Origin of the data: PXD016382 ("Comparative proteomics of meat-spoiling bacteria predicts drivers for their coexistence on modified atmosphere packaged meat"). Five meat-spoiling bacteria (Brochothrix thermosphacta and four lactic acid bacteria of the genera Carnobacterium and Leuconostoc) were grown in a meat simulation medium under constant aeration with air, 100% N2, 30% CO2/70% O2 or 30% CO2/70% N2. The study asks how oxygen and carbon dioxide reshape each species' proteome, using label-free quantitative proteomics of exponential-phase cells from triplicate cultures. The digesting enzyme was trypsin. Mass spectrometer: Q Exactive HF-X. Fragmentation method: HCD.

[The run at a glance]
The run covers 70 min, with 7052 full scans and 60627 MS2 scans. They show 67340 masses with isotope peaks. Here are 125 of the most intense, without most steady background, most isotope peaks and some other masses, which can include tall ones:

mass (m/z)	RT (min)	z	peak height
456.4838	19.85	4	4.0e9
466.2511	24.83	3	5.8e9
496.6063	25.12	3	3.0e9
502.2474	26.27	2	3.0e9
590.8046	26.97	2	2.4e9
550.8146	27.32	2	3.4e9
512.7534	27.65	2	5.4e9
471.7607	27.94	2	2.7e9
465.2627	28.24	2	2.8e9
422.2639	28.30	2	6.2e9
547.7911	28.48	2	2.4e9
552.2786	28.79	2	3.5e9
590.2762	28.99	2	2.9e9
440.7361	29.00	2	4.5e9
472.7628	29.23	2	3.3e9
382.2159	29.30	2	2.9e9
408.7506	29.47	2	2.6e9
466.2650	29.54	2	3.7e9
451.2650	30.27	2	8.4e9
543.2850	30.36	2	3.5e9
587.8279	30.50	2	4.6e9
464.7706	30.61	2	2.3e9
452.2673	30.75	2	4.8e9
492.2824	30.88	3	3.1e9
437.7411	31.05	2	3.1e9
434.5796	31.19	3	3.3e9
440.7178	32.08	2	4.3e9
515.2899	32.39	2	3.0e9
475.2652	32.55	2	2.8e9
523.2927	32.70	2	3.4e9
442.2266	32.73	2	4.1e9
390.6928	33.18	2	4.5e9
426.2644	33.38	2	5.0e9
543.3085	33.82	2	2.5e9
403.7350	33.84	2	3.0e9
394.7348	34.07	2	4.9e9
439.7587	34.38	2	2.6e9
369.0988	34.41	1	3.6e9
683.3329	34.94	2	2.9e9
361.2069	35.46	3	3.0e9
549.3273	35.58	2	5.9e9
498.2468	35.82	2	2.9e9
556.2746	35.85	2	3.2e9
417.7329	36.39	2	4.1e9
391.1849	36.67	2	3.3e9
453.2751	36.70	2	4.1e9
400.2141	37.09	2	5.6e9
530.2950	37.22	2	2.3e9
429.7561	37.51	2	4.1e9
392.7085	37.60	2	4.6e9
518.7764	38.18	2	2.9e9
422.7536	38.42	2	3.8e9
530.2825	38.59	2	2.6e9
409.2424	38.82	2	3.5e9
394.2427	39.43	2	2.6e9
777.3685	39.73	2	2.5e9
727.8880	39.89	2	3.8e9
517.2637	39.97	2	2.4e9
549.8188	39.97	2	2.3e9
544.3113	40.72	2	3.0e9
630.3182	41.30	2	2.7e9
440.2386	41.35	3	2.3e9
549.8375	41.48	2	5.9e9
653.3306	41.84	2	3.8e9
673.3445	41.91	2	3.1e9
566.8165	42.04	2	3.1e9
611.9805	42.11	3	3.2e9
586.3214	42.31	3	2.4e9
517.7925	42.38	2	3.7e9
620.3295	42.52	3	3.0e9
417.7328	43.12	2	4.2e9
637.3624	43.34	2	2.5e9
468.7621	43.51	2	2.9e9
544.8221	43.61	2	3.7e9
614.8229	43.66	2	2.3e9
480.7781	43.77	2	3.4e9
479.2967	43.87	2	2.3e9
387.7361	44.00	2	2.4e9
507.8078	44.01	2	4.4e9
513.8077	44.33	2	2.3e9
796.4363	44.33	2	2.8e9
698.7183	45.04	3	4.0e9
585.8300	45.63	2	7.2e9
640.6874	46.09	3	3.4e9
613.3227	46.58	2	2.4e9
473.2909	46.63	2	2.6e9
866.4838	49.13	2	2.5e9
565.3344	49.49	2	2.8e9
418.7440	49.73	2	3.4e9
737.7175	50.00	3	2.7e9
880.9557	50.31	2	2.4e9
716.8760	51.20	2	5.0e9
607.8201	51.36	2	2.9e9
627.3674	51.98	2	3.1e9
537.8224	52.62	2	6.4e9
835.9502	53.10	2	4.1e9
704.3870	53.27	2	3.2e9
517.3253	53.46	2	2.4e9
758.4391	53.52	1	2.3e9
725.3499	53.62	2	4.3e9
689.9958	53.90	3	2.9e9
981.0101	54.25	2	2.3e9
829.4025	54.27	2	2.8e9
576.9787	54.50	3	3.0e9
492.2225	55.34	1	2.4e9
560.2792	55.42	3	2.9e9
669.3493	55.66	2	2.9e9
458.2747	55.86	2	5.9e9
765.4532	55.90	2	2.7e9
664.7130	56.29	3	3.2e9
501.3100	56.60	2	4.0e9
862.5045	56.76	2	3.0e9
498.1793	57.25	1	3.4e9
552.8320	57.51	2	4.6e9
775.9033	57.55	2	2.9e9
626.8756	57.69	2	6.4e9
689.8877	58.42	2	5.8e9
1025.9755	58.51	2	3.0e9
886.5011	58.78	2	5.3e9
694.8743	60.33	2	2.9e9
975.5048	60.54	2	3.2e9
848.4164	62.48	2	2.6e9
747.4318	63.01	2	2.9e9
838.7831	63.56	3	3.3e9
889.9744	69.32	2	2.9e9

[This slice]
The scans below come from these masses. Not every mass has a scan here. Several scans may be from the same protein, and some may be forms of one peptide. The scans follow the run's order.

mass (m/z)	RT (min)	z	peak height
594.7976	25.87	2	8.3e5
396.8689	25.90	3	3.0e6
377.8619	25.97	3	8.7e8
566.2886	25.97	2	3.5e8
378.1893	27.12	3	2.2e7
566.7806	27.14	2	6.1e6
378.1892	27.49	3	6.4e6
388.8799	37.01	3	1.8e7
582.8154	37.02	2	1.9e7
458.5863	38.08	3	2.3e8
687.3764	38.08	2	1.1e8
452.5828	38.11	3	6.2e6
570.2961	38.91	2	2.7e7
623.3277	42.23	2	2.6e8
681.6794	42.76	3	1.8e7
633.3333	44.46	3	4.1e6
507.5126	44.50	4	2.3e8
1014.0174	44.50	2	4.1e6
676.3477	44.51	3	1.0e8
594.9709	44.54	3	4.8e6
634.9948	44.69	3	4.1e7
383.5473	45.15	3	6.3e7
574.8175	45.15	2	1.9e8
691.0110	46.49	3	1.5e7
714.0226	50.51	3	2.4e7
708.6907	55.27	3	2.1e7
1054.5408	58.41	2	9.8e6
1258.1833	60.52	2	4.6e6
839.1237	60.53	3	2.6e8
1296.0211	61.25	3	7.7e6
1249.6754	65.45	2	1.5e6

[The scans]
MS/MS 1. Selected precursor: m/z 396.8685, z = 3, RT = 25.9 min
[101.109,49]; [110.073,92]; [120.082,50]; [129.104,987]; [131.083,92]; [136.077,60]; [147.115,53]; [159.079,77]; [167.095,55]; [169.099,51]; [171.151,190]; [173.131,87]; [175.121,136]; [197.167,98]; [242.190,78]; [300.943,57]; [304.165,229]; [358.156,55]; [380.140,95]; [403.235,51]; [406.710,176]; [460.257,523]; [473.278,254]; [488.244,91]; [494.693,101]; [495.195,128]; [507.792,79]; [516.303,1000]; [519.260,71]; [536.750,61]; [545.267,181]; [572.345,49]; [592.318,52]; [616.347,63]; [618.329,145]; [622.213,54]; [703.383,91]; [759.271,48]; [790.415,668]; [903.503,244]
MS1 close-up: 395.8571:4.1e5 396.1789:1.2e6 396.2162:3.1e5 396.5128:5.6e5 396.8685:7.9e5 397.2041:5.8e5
First choice: VNYH[Carbamidomethyl]VENTR [90%]
From: DNA-directed RNA polymerase subunit alpha (rpoA, A0AB35G077)
Fragment annotation:
ion	m/z
H immonium	110.073
Y immonium	136.077
y1	175.121
y6^2	406.710
y7^2	488.244
y4	519.260
y8-17^2	536.750
y8^2	545.267
y5	618.329

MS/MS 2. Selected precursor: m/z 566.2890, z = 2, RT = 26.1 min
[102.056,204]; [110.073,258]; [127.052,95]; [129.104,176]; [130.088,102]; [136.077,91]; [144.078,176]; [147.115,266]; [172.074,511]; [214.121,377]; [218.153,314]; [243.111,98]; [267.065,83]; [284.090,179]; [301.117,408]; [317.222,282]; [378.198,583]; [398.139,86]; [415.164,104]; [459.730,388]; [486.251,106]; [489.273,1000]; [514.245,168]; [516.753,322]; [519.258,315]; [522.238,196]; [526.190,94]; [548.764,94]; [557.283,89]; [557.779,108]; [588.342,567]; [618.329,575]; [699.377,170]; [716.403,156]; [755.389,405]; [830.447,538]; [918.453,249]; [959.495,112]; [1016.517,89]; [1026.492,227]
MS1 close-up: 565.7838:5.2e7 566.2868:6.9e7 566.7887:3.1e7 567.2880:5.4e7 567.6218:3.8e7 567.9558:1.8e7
Against scan 1, this peptide measures about 57.02 Da lighter. Shared peaks include that scan's y4 and y5. Moved by the same mass, divided by the ion's charge: that scan's y6^2 to 378.198, y7^2 to 459.730, y8^2 to 516.753.
First choice: VNYHVENTR [95%]
From: DNA-directed RNA polymerase subunit alpha (rpoA, A0AB35G077)
Fragment annotation:
ion	m/z
E immonium	102.056
H immonium	110.073
Y immonium	136.077
b2	214.121
y6^2	378.198
y7^2	459.730
a4	486.251
b4	514.245
y8^2	516.753
y4	519.258
precursor-18^2	557.283
precursor-17^2	557.779
y5	618.329
y6	755.389
y7	918.453
Likely co-fragmented peptide: NGENQVGDVAK/2 at m/z 565.78, with y1 147.115, b2 172.074, y2 218.153, b3 301.117, y3 317.222, b4 415.164, y5 489.273, y6 588.342, y7 716.403, y8 830.447, y9 959.495, y10 1016.517

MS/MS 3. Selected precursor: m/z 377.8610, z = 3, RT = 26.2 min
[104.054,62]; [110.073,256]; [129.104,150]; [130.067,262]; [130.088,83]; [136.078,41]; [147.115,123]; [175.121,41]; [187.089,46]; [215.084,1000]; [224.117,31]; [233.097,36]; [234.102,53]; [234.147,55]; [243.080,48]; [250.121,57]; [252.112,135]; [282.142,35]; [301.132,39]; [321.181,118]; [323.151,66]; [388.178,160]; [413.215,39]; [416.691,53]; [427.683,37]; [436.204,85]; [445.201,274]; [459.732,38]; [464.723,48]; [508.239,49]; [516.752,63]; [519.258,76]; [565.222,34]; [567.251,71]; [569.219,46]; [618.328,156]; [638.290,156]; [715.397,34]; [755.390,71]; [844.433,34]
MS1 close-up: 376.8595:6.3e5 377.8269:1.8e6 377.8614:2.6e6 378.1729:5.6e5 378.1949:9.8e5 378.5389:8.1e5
Same neutral mass as scan 2, in a different charge state and at about the same time. Recurring here: scan 2's y4, y5, y6, y7^2 and y8^2.
First choice: VNYHVENTR [99%]
From: DNA-directed RNA polymerase subunit alpha (rpoA, A0AB35G077)
Fragment annotation:
ion	m/z
H immonium	110.073
Y immonium	136.078
y1	175.121
y7^2	459.732
y8-17^2	508.239
y8^2	516.752
y4	519.258
y5	618.328
y6	755.390

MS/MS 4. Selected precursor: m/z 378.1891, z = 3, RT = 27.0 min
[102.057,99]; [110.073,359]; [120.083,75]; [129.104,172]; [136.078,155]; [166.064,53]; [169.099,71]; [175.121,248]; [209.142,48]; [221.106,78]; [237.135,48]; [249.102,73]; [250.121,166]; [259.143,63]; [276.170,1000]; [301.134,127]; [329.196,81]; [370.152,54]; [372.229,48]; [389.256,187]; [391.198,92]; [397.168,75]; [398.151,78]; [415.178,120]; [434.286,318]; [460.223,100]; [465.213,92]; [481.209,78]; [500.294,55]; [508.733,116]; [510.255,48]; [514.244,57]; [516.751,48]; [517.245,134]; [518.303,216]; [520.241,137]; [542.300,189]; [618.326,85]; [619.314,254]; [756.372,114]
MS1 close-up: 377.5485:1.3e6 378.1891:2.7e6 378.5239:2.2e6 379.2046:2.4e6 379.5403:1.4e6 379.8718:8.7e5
Compared with scan 2, the neutral mass is about 0.98 Da heavier. The peaks in common include that scan's b4. Shifted by that mass, divided by the ion's charge: that scan's y4 to 520.241, y5 to 619.314, y6 to 756.372, y7^2 to 460.223, y8^2 to 517.245.
First choice: VNYHVEN[Deamidated]TR [99%]
From: DNA-directed RNA polymerase subunit alpha (rpoA, A0AB35G077)
Fragment annotation:
ion	m/z
E immonium	102.057
H immonium	110.073
Y immonium	136.078
y1	175.121
HV-28 internal	209.142
HV internal	237.135
y2-17	259.143
y2	276.170
YH internal	301.134
y3	391.198
NYH internal	415.178
y7^2	460.223
HVEN[Deamidated] internal	481.209
y8-17^2	508.733
b4	514.244
y8^2	517.245
y4	520.241
y5	619.314
y6	756.372

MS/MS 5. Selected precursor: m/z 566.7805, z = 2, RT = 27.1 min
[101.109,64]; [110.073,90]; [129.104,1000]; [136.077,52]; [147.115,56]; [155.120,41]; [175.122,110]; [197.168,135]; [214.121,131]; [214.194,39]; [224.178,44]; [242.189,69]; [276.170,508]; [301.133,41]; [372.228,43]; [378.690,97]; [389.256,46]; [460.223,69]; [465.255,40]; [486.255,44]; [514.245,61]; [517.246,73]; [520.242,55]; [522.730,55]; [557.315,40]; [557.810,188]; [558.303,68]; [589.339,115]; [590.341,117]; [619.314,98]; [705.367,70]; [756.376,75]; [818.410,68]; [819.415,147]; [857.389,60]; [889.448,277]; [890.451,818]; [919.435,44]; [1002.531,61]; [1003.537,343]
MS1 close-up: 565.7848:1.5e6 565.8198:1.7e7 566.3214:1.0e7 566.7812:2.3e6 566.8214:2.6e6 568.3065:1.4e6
The same neutral mass as scan 4, in a different charge state and at about the same time. The peaks in common include that scan's b4, y1, y2, y4, y5, y6, y7^2 and y8^2.
First choice: VNYHVEN[Deamidated]TR [99%]
From: DNA-directed RNA polymerase subunit alpha (rpoA, A0AB35G077)
Fragment annotation:
ion	m/z
H immonium	110.073
Y immonium	136.077
y1	175.122
b2	214.121
y2	276.170
y6^2	378.690
y7^2	460.223
a4	486.255
b4	514.245
y8^2	517.246
y4	520.242
y5	619.314
y6	756.376
b7	857.389
y7	919.435

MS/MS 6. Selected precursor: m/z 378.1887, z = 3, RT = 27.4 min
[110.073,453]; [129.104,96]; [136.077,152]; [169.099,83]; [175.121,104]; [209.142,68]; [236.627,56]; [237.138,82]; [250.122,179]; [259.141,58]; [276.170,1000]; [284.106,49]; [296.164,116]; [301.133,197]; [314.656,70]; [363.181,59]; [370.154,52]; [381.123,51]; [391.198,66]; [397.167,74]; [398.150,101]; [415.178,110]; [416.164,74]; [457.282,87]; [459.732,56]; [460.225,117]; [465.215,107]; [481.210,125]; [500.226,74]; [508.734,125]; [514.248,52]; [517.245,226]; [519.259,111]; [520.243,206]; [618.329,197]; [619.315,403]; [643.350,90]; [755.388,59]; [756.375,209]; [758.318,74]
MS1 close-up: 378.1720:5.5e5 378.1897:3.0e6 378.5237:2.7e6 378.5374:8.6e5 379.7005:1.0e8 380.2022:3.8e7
Same precursor as scan 4 and at about the same time. The peaks in common include that scan's y1, y2, y3, y4, y5, y6, y7^2 and y8^2.
First choice: VNYHVEN[Deamidated]TR [99%]
From: DNA-directed RNA polymerase subunit alpha (rpoA, A0AB35G077)
Fragment annotation:
ion	m/z
H immonium	110.073
Y immonium	136.077
y1	175.121
HV-28 internal	209.142
HV internal	237.138
y2-17	259.141
y2	276.170
YH internal	301.133
y3	391.198
NYH internal	415.178
y7^2	460.225
HVEN[Deamidated] internal	481.210
y8-17^2	508.734
b4	514.248
y8^2	517.245
y4	520.243
y5	619.315
y6	756.375

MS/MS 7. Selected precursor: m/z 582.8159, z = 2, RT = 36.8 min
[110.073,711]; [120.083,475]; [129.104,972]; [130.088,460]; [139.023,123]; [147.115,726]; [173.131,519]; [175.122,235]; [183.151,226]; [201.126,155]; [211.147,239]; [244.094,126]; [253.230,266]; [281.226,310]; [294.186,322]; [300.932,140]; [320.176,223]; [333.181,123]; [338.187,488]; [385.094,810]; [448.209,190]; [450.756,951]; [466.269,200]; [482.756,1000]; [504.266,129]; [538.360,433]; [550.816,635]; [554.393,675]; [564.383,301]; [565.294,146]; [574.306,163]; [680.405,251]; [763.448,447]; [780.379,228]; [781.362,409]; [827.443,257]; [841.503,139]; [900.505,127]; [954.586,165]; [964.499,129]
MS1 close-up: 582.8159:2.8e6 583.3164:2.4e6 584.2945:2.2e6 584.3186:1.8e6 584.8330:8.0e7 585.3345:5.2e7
First choice: SLHM[Oxidation]TITAFK [99%]
From: DNA-directed RNA polymerase subunit alpha (rpoA, A0AB35G077)
Fragment annotation:
ion	m/z
H immonium	110.073
F immonium	120.083
y1-18	129.104
y1-17	130.088
y1	147.115
a2	173.131
b2	201.126
y2	294.186
b3-18	320.176
b3	338.187
y8-64^2	450.756
y4	466.269
y8^2	482.756
precursor-64^2	550.816
precursor-17^2	574.306
y6	680.405
y7-64	763.448
y7	827.443
y8-64	900.505
y8	964.499

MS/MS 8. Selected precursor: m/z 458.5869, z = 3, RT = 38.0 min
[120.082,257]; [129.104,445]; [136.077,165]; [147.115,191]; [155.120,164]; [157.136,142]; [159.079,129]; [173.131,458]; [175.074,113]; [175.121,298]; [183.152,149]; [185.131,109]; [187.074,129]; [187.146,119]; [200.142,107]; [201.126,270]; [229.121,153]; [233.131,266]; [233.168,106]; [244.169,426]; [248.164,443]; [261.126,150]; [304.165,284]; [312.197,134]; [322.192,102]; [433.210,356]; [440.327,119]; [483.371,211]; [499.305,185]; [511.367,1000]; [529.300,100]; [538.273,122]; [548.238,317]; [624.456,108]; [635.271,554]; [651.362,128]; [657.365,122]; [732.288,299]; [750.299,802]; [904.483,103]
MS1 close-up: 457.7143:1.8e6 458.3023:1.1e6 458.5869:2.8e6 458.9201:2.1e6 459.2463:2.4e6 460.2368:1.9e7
First choice: KVVLAIDSDEER [99%]
From: DNA-directed RNA polymerase subunit alpha (rpoA, A0AB35G077)
Fragment annotation:
ion	m/z
b3-18^2	155.120
LA-28 internal	157.136
y1	175.121
LA internal	185.131
ID-28 internal	201.126
ID internal	229.121
y2	304.165
y3	433.210
b4	440.327
a5	483.371
b5	511.367
y4	548.238
b6	624.456
y5	635.271
y6-18	732.288
y6	750.299

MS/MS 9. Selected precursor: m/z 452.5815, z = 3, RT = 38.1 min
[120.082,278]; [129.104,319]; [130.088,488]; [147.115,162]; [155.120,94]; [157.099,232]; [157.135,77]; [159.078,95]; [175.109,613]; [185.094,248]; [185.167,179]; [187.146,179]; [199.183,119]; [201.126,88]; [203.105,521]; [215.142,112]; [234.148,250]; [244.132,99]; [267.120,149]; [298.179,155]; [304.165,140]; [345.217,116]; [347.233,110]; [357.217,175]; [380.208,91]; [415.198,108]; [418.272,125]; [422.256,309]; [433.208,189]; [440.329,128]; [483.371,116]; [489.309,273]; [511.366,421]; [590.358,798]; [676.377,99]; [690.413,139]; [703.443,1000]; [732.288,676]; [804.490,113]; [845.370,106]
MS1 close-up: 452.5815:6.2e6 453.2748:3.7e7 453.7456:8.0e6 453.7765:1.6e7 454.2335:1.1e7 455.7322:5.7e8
First choice: KVVLAID[Dehydrated]SDEER [15%] / KVVLAIDS[Dehydrated]DEER [10%] / KVVLAIDSD[Dehydrated]EER [10%]
From: DNA-directed RNA polymerase subunit alpha (rpoA, A0AB35G077), if the peptide is right
Fragment annotation for the first candidate:
ion	m/z
b3-18^2	155.120
y2	304.165
y3-18	415.198
y3	433.208
b4	440.329
a5	483.371
b5	511.366
y6	732.288
y7	845.370

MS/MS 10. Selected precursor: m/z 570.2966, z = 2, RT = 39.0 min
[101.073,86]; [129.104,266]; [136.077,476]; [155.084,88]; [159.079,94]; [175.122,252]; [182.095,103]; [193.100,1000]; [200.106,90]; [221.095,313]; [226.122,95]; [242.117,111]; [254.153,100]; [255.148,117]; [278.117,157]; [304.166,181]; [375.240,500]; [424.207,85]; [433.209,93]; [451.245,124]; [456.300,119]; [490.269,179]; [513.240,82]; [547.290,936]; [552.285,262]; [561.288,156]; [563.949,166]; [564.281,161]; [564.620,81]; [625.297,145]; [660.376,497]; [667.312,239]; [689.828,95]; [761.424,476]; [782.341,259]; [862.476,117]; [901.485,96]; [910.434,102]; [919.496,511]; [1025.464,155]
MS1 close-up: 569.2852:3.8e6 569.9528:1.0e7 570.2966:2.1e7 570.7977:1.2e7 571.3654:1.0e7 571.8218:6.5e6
First choice: GYGTTLGN[Deamidated]SLR [99%]
From: DNA-directed RNA polymerase subunit alpha (rpoA, A0AB35G077)
Fragment annotation:
ion	m/z
Y immonium	136.077
GT internal	159.079
y1	175.122
a2	193.100
b2	221.095
b3	278.117
y3	375.240
y9-18^2	451.245
y4	490.269
y5	547.290
precursor-18^2	561.288
y6	660.376
y7	761.424
y8	862.476
y9-18	901.485
y9	919.496

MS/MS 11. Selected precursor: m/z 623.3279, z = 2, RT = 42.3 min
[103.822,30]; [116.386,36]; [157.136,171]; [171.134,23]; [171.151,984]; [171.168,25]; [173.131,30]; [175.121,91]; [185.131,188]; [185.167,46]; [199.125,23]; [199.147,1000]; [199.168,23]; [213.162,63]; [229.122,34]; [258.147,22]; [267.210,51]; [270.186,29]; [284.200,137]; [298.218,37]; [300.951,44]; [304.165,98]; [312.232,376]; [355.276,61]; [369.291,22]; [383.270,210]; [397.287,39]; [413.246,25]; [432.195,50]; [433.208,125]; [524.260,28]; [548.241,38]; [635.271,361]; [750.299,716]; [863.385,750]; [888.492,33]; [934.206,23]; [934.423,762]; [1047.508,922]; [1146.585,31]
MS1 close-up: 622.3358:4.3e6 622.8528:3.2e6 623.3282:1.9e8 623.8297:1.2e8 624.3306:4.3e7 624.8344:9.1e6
Relative to scan 8, this peptide measures about 128.10 Da lighter. Shared peaks include that scan's y1, y2, y3, y4, y5 and y6. Moved by the same mass: that scan's b4 to 312.232 (b3 here), b5 to 383.270 (b4 here).
First choice: VVLAIDSDEER [99%]
From: DNA-directed RNA polymerase subunit alpha (rpoA, A0AB35G077)
Fragment annotation:
ion	m/z
LA-28 internal	157.136
a2	171.151
y1	175.121
LA internal	185.131
VL-28 internal	185.167
b2	199.147
VL internal	213.162
ID internal	229.122
VLA internal	284.200
LAI internal	298.218
y2	304.165
b3	312.232
a4	355.276
b4	383.270
VLAI internal	397.287
LAID internal	413.246
y7^2	432.195
y3	433.208
y9^2	524.260
y4	548.241
y5	635.271
y6	750.299
y7	863.385
y8	934.423
y9	1047.508
y10	1146.585

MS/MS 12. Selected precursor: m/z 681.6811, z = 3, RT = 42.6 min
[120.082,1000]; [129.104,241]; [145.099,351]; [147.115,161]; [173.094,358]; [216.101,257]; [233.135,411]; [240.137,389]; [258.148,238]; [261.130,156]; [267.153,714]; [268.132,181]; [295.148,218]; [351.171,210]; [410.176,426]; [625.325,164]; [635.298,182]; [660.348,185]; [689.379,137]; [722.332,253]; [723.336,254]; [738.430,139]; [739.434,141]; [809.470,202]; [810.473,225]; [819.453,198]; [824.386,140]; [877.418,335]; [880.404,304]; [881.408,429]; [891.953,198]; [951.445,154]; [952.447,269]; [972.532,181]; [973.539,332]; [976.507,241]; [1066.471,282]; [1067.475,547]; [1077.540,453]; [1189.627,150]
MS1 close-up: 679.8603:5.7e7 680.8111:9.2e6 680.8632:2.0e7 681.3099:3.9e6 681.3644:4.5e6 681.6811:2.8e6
First choice: M[Oxidation]IEFEKPNIHNIEEGAR [60%]
From: DNA-directed RNA polymerase subunit alpha (rpoA, A0AB35G077), if the peptide is right
Fragment annotation:
ion	m/z
F immonium	120.082
a2	233.135
b2	261.130
y11^2	625.325
y12^2	689.379
y15^2	891.953

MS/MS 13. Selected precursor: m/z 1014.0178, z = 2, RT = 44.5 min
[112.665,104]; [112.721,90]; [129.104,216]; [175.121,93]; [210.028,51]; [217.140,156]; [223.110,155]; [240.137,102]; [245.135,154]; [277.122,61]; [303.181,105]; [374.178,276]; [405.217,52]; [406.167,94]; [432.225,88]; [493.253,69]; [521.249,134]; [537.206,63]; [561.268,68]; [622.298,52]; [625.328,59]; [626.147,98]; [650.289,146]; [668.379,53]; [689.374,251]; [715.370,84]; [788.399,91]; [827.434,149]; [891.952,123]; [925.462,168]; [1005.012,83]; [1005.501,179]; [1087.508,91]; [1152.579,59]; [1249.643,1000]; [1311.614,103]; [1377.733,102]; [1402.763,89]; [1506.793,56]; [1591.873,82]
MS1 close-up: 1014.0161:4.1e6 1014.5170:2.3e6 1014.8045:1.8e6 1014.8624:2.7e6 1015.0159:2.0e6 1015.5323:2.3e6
First choice: MIEFEKPNIHNIEEGAR [99%]
From: DNA-directed RNA polymerase subunit alpha (rpoA, A0AB35G077)
Fragment annotation:
ion	m/z
y1	175.121
a2	217.140
b2	245.135
EF internal	277.122
y3	303.181
b3	374.178
FEK internal	405.217
EFE internal	406.167
y4	432.225
a4	493.253
b4	521.249
y5	561.268
a5	622.298
y11^2	625.328
b5	650.289
y12^2	689.374
y7	788.399
y14^2	827.434
y15^2	891.952
y8	925.462
precursor-18^2	1005.012
precursor-17^2	1005.501
y10	1152.579
y11	1249.643
y12	1377.733
y13	1506.793

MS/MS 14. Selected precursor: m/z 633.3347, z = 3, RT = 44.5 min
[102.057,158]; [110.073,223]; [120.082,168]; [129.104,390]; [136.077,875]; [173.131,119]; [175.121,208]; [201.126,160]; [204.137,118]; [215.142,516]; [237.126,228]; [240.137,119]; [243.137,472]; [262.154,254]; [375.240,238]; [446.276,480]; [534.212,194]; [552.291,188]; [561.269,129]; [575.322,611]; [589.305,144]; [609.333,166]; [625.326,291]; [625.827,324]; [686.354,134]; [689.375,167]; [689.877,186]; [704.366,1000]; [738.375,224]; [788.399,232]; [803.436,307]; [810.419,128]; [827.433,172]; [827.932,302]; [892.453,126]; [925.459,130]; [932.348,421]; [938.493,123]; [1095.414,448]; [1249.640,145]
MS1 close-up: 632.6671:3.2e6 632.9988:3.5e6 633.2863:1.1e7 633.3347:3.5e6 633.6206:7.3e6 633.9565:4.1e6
First choice: IEFEKPNIHNIEEGAR via the M+2 peak [90%]
From: DNA-directed RNA polymerase subunit alpha (rpoA, A0AB35G077)
Fragment annotation:
ion	m/z
E immonium	102.057
H immonium	110.073
F immonium	120.082
y1	175.121
a2	215.142
b2	243.137
y5	561.269
y11^2	625.326
y11^2 iso1	625.827
y12^2	689.375
y12^2 iso1	689.877
y7	788.399
y14^2	827.433
y14^2 iso1	827.932
y8	925.459
y11	1249.640

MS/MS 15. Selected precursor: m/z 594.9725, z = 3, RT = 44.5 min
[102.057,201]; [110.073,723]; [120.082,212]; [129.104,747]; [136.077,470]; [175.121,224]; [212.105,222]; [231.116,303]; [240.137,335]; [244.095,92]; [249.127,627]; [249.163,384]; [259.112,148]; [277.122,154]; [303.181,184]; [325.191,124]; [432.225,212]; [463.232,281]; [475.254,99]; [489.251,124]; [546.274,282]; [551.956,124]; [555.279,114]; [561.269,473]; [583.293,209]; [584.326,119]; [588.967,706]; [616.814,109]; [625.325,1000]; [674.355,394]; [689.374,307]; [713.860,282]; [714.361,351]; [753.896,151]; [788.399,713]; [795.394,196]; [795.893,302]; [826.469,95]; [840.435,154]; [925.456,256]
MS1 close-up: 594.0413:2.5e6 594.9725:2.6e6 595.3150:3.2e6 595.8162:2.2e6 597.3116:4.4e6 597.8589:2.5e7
Relative to scan 13, the neutral mass is about 244.13 Da lighter. The peaks in common include scan 13's y1, y3, y4, y5, y7, y8, y11^2 and y12^2. Moved by the same mass: that scan's b4 to 277.122 (b2 here).
First choice: EFEKPNIHNIEEGAR [99%]
From: DNA-directed RNA polymerase subunit alpha (rpoA, A0AB35G077)
Fragment annotation:
ion	m/z
a1	102.057
H immonium	110.073
F immonium	120.082
y1	175.121
PN internal	212.105
a2	249.127
b2-18	259.112
b2	277.122
y3	303.181
PNI internal	325.191
y4	432.225
y8^2	463.232
b8-18^2	489.251
b9-18^2	546.274
y14^3	551.956
b9^2	555.279
y5	561.269
precursor-18^3	588.967
y11-17^2	616.814
y11^2	625.325
y6	674.355
y12^2	689.374
y13^2	753.896
y7	788.399
b14-18^2	795.893
b7-18	840.435
y8	925.456

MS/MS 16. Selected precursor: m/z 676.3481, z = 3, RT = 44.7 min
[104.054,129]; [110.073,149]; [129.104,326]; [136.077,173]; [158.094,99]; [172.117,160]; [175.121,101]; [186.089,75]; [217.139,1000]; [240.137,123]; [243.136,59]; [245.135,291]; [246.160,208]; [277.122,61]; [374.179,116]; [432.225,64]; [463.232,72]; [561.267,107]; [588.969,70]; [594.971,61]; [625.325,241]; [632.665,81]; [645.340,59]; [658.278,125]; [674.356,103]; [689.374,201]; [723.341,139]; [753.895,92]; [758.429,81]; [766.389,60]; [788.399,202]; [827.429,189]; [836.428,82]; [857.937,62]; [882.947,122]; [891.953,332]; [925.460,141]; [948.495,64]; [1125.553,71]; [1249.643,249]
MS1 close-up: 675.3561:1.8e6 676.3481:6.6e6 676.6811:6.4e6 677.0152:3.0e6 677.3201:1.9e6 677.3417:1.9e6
Same neutral mass as scan 13, at another charge and at about the same time. Shared peaks include that scan's y5, y7, y8, y11, y11^2, y12^2, y14^2 and y15^2.
First choice: MIEFEKPNIHNIEEGAR [99%]
From: DNA-directed RNA polymerase subunit alpha (rpoA, A0AB35G077)
Fragment annotation:
ion	m/z
M immonium	104.054
H immonium	110.073
y1-17	158.094
y1	175.121
a2	217.139
IE internal	243.136
b2	245.135
y2	246.160
EF internal	277.122
b3	374.179
y4	432.225
y8^2	463.232
y5	561.267
y15^3	594.971
y11^2	625.325
y16^3	632.665
y6	674.356
y12^2	689.374
y13^2	753.895
y7	788.399
y14^2	827.429
y15-18^2	882.947
y15^2	891.953
y8	925.460
y16^2	948.495
y11	1249.643

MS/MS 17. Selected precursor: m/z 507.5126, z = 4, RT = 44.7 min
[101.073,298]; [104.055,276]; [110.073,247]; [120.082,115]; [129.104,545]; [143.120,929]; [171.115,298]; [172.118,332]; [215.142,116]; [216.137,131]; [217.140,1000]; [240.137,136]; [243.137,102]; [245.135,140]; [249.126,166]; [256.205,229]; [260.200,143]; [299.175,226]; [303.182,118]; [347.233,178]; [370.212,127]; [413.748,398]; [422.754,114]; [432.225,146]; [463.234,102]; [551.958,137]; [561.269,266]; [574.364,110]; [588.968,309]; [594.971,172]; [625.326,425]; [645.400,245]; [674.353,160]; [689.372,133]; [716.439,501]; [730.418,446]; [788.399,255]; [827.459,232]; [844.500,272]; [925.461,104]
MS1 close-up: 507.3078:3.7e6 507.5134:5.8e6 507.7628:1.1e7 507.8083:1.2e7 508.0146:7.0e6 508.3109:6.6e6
The same neutral mass as scan 13, in a different charge state and at about the same time. Recurring here: that scan's b2, y3, y4, y5, y7, y8, y11^2 and y12^2.
First choice: MIEFEKPNIHNIEEGAR [99%]
From: DNA-directed RNA polymerase subunit alpha (rpoA, A0AB35G077)
Fragment annotation:
ion	m/z
M immonium	104.055
H immonium	110.073
F immonium	120.082
a2	217.140
b2	245.135
y3	303.182
y4	432.225
y8^2	463.234
y14^3	551.958
y5	561.269
y15^3	594.971
y11^2	625.326
y6	674.353
y12^2	689.372
y7	788.399
y8	925.461
Likely co-fragmented peptide: GLQAANISKL/2 at m/z 507.81, with b2 171.115, y2 260.200, b3 299.175, y3 347.233, b4 370.212, y5 574.364, y6 645.400, y7 716.439, y8 844.500

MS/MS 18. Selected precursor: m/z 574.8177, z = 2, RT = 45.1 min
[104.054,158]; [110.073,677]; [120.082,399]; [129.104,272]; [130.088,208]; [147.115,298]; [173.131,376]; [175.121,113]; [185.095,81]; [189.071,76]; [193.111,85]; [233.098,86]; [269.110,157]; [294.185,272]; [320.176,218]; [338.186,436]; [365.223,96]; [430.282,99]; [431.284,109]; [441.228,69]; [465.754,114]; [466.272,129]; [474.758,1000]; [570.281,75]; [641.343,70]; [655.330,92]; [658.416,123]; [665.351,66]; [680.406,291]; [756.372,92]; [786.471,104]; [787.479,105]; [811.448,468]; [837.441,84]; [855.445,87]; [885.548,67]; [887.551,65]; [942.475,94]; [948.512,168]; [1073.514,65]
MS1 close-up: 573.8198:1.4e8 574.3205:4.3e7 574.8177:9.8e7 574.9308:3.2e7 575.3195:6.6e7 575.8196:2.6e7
Compared with scan 7, the neutral mass is about 16.00 Da lighter. Recurring here: that scan's b3, y1, y2, y4 and y6. Moved by the same mass, divided by the ion's charge: that scan's y7 to 811.448, y8 to 948.512, y8^2 to 474.758.
First choice: SLHMTITAFK [99%]
From: DNA-directed RNA polymerase subunit alpha (rpoA, A0AB35G077)
Fragment annotation:
ion	m/z
M immonium	104.054
H immonium	110.073
F immonium	120.082
y1-18	129.104
y1-17	130.088
y1	147.115
a2	173.131
MT internal	233.098
HM internal	269.110
y2	294.185
b3-18	320.176
b3	338.186
y3	365.223
y8-18^2	465.754
y4	466.272
y8^2	474.758
b5	570.281
b6-18	665.351
y6	680.406
y7	811.448
b8-18	837.441
b8	855.445
y8	948.512
Likely co-fragmented peptide: MGADFQMSVDSIHER/3 at m/z 574.93, with y1 175.121, b2 189.071, y3 441.228, y5 641.343, y6 756.372, y8 942.475, y9 1073.514

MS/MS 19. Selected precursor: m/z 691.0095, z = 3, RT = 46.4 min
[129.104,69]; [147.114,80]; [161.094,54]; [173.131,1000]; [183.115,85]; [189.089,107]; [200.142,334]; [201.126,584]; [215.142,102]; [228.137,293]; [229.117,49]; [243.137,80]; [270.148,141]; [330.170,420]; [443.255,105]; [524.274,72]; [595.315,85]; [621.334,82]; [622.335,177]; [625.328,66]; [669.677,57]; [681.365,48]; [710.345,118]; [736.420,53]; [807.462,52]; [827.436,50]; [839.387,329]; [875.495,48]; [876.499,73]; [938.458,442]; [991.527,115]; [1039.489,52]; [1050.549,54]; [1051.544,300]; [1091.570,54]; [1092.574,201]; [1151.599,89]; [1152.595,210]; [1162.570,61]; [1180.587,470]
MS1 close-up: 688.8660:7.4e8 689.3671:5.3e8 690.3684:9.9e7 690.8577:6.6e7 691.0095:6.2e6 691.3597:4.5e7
First choice: no peptide assigned

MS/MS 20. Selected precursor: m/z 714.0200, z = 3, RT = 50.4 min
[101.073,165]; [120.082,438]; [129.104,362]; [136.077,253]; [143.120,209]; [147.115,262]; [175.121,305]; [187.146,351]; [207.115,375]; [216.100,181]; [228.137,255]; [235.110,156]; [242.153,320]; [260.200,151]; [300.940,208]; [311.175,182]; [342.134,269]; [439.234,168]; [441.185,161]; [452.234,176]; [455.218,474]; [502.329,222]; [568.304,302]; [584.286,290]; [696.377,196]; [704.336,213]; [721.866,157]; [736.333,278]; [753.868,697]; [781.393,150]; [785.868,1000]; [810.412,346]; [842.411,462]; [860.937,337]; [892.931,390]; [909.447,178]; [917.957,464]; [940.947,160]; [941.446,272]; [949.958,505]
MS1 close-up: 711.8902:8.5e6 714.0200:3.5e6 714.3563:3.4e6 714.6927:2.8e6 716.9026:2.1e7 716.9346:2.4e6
First choice: AGINTIVELTDRTEADM[Oxidation]M[Oxidation]K [90%]
From: DNA-directed RNA polymerase subunit alpha (rpoA, A0AB35G077)
Fragment annotation:
ion	m/z
a2	101.073
y1-18	129.104
y1	147.115
b3	242.153
b5-18	439.234
y3	441.185
y12-64^2	704.336
y12^2	736.333
y13-64^2	753.868
y13^2	785.868
y14-64^2	810.412
y14^2	842.411
y15-64^2	860.937
y15^2	892.931
y16-64^2	917.957
y16-18^2	940.947
y16-17^2	941.446
y16^2	949.958

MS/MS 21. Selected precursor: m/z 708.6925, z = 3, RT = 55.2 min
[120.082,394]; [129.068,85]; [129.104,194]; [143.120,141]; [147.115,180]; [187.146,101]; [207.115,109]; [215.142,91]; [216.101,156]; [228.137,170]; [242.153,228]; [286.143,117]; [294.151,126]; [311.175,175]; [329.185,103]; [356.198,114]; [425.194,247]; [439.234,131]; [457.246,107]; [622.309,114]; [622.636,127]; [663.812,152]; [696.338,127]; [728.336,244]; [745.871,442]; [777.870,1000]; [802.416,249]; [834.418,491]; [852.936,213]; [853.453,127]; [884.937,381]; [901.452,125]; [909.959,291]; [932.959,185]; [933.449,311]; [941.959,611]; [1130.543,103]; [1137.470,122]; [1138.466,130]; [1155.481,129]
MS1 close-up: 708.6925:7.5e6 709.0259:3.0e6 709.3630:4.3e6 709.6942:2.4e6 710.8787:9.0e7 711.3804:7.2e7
Relative to scan 20, the neutral mass is about 15.98 Da lighter. Recurring here: scan 20's b3 and y1. Moved by the same mass, divided by the ion's charge: scan 20's y3 to 425.194, y12^2 to 728.336, y13^2 to 777.870, y14^2 to 834.418, y15^2 to 884.937.
First choice: AGINTIVELTDRTEADMM[Oxidation]K [90%] / AGINTIVELTDRTEADM[Oxidation]MK [5%]
From: DNA-directed RNA polymerase subunit alpha (rpoA, A0AB35G077)
Fragment annotation for the first candidate:
ion	m/z
b2	129.068
y1-18	129.104
y1	147.115
TI-28 internal	187.146
TI internal	215.142
NT internal	216.101
IN internal	228.137
b3	242.153
y2	294.151
INT-18 internal	311.175
INT internal	329.185
b4	356.198
y3	425.194
b5-18	439.234
b5	457.246
y11^2	663.812
y12-64^2	696.338
y12^2	728.336
y13-64^2	745.871
y13^2	777.870
y14-64^2	802.416
y14^2	834.418
y15-64^2	852.936
y15^2	884.937
y16-64^2	909.959
y16-18^2	932.959
y16-17^2	933.449
y16^2	941.959

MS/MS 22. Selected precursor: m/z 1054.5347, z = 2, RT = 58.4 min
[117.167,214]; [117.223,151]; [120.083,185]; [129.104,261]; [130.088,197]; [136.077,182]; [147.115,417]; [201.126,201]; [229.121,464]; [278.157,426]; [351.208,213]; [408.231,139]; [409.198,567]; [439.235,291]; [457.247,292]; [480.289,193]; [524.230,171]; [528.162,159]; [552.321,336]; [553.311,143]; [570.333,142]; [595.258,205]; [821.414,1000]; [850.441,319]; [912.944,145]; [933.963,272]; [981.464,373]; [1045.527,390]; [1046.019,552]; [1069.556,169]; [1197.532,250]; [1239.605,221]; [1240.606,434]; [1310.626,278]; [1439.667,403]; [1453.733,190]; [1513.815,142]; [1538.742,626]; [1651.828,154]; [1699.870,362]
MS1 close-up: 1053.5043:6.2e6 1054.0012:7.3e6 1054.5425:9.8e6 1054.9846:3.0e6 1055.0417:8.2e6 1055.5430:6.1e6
Compared with scan 21, the neutral mass is about 16.00 Da lighter. Recurring here: that scan's b5 and y1. Moved by the same mass, divided by the ion's charge: that scan's y2 to 278.157, y3 to 409.198, y16^2 to 933.963.
First choice: AGINTIVELTDRTEADMMK [99%]
From: DNA-directed RNA polymerase subunit alpha (rpoA, A0AB35G077)
Fragment annotation:
ion	m/z
y1-18	129.104
y1-17	130.088
y1	147.115
VE-28 internal	201.126
VE internal	229.121
y2	278.157
y3	409.198
b5-18	439.235
b5	457.247
y4	524.230
b6-18	552.321
b6-17	553.311
b6	570.333
b16^2	850.441
y16^2	933.963
y8	981.464
precursor-18^2	1045.527
precursor-17^2	1046.019
y10	1197.532
y11	1310.626
y12	1439.667
b14	1513.815
y13	1538.742
y14	1651.828
b16	1699.870

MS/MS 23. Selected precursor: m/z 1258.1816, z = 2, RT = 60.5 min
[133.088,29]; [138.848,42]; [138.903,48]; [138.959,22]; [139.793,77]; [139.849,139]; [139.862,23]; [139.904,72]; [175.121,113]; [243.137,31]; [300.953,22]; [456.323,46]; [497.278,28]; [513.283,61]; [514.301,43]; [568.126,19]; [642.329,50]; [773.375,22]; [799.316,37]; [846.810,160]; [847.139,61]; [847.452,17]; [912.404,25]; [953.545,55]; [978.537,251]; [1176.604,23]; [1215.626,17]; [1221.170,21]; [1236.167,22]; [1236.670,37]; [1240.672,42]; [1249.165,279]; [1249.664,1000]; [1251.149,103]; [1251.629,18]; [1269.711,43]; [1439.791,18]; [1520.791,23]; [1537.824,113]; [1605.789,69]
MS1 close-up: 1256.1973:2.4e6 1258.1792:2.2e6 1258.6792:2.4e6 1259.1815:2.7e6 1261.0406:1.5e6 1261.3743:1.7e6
First choice: QLRDEMPIGVLAVDSIYTPIER [90%]
From: DNA-directed RNA polymerase subunit alpha (rpoA, A0AB35G077)
Fragment annotation:
ion	m/z
y1	175.121
IE internal	243.137
y4-17	497.278
b4	513.283
y4	514.301
b5	642.329
b6	773.375
y8	978.537
precursor-18^2	1249.165
precursor-17^2	1249.664
b14-17	1520.791
b14	1537.824

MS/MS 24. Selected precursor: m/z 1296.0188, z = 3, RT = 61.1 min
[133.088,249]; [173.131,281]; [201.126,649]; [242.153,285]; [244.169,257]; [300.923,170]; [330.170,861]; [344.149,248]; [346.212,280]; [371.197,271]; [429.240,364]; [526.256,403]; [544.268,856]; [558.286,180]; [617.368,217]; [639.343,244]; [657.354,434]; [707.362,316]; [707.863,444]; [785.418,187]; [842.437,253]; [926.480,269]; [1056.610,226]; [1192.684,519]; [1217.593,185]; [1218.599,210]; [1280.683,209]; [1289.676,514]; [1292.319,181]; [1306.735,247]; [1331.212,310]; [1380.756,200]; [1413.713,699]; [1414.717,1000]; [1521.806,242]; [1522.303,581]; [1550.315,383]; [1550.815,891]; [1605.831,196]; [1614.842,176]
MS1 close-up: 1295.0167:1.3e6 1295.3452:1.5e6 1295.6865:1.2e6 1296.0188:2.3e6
First choice: SLEVDIQGPADVTAADLQ[Deamidated]AGADVEVLNPDLHIATVAAGK via the M+1 peak [65%] / SLEVDIQGPADVTAADLQAGADVEVLN[Deamidated]PDLHIATVAAGK via the M+1 peak [20%]
From: DNA-directed RNA polymerase subunit alpha (rpoA, A0AB35G077)
Fragment annotation for the first candidate:
ion	m/z
a2	173.131
b2	201.126
IQ internal	242.153
b3	330.170
EVD internal	344.149
y4	346.212
AADL internal	371.197
b4	429.240
b5-18	526.256
b5	544.268
y7	617.368
b6-18	639.343
b6	657.354
b7	785.418
b8	842.437
y12	1192.684
y26^2	1280.683
precursor-18^3	1289.676
y13	1306.735
y27^2	1331.212
y31^2	1522.303
y32^2	1550.815
y33-18^2	1605.831
y33^2	1614.842

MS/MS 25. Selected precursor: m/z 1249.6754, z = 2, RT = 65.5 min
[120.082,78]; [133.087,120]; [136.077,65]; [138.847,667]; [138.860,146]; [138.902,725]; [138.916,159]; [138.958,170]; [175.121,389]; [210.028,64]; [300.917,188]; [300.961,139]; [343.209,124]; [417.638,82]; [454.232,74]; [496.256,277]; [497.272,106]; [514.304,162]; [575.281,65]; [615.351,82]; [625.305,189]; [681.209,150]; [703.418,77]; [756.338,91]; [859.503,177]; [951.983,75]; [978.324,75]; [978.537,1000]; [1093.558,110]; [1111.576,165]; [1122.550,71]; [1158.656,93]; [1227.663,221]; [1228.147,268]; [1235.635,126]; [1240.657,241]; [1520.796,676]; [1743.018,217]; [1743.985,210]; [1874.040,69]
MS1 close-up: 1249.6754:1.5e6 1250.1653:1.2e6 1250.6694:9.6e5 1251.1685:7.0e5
Compared with scan 23, this peptide measures about 17.01 Da lighter. Recurring here: scan 23's y1, y4 and y8. Shifted by that mass: scan 23's b5 to 625.305, b14 to 1520.796.
First choice: [Gln->pyro-Glu]-QLRDEMPIGVLAVDSIYTPIER [90%]
From: DNA-directed RNA polymerase subunit alpha (rpoA, A0AB35G077)
Fragment annotation:
ion	m/z
Y immonium	136.077
y1	175.121
b4	496.256
y4-17	497.272
y4	514.304
y5	615.351
b5	625.305
b6	756.338
y8	978.537
y9	1093.558
b10	1122.550
b11	1235.635
precursor-18^2	1240.657
b14	1520.796
y16	1743.018
y17	1874.040

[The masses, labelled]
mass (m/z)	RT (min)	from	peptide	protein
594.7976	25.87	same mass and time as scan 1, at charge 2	VNYH[Carbamidomethyl]VENTR	rpoA
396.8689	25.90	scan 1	VNYH[Carbamidomethyl]VENTR	rpoA
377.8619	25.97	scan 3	VNYHVENTR	rpoA
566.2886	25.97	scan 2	VNYHVENTR	rpoA
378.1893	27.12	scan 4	VNYHVEN[Deamidated]TR	rpoA
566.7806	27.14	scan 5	VNYHVEN[Deamidated]TR	rpoA
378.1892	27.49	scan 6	VNYHVEN[Deamidated]TR	rpoA
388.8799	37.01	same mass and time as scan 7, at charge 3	SLHM[Oxidation]TITAFK	rpoA
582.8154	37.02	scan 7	SLHM[Oxidation]TITAFK	rpoA
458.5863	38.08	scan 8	KVVLAIDSDEER	rpoA
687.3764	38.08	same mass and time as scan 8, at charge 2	KVVLAIDSDEER	rpoA
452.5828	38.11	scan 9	KVVLAID[Dehydrated]SDEER (only a guess)	rpoA, if the peptide is right
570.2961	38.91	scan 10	GYGTTLGN[Deamidated]SLR	rpoA
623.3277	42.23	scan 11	VVLAIDSDEER	rpoA
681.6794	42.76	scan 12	M[Oxidation]IEFEKPNIHNIEEGAR (uncertain)	rpoA, if the peptide is right
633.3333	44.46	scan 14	IEFEKPNIHNIEEGAR via the M+2 peak	rpoA
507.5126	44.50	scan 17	MIEFEKPNIHNIEEGAR	rpoA
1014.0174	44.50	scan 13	MIEFEKPNIHNIEEGAR	rpoA
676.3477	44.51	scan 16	MIEFEKPNIHNIEEGAR	rpoA
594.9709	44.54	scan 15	EFEKPNIHNIEEGAR	rpoA
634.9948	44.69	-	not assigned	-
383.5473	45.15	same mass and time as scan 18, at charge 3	SLHMTITAFK	rpoA
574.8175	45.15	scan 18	SLHMTITAFK	rpoA
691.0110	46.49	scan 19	not assigned	-
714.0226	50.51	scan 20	AGINTIVELTDRTEADM[Oxidation]M[Oxidation]K	rpoA
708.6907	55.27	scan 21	AGINTIVELTDRTEADMM[Oxidation]K (site uncertain)	rpoA
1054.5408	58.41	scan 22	AGINTIVELTDRTEADMMK	rpoA
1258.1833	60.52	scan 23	QLRDEMPIGVLAVDSIYTPIER	rpoA
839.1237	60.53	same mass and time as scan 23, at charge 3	QLRDEMPIGVLAVDSIYTPIER	rpoA
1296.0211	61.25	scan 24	SLEVDIQGPADVTAADLQ[Deamidated]AGADVEVLNPDLHIATVAAGK via the M+1 peak (uncertain)	rpoA
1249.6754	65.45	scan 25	[Gln->pyro-Glu]-QLRDEMPIGVLAVDSIYTPIER	rpoA

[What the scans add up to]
- Scans 1, 2, 3, 4, 5, 6, 7, 8, 10, 11, 13, 14, 15, 16, 17, 18, 20, 21, 22, 23, 24 and 25: 11 peptides of DNA-directed RNA polymerase subunit alpha (rpoA, A0AB35G077). These scans cover residues 1-17, 29-39, 82-142, 154-184 and 269-287 of its 314 residues. Scans 9 and 12 may belong here too.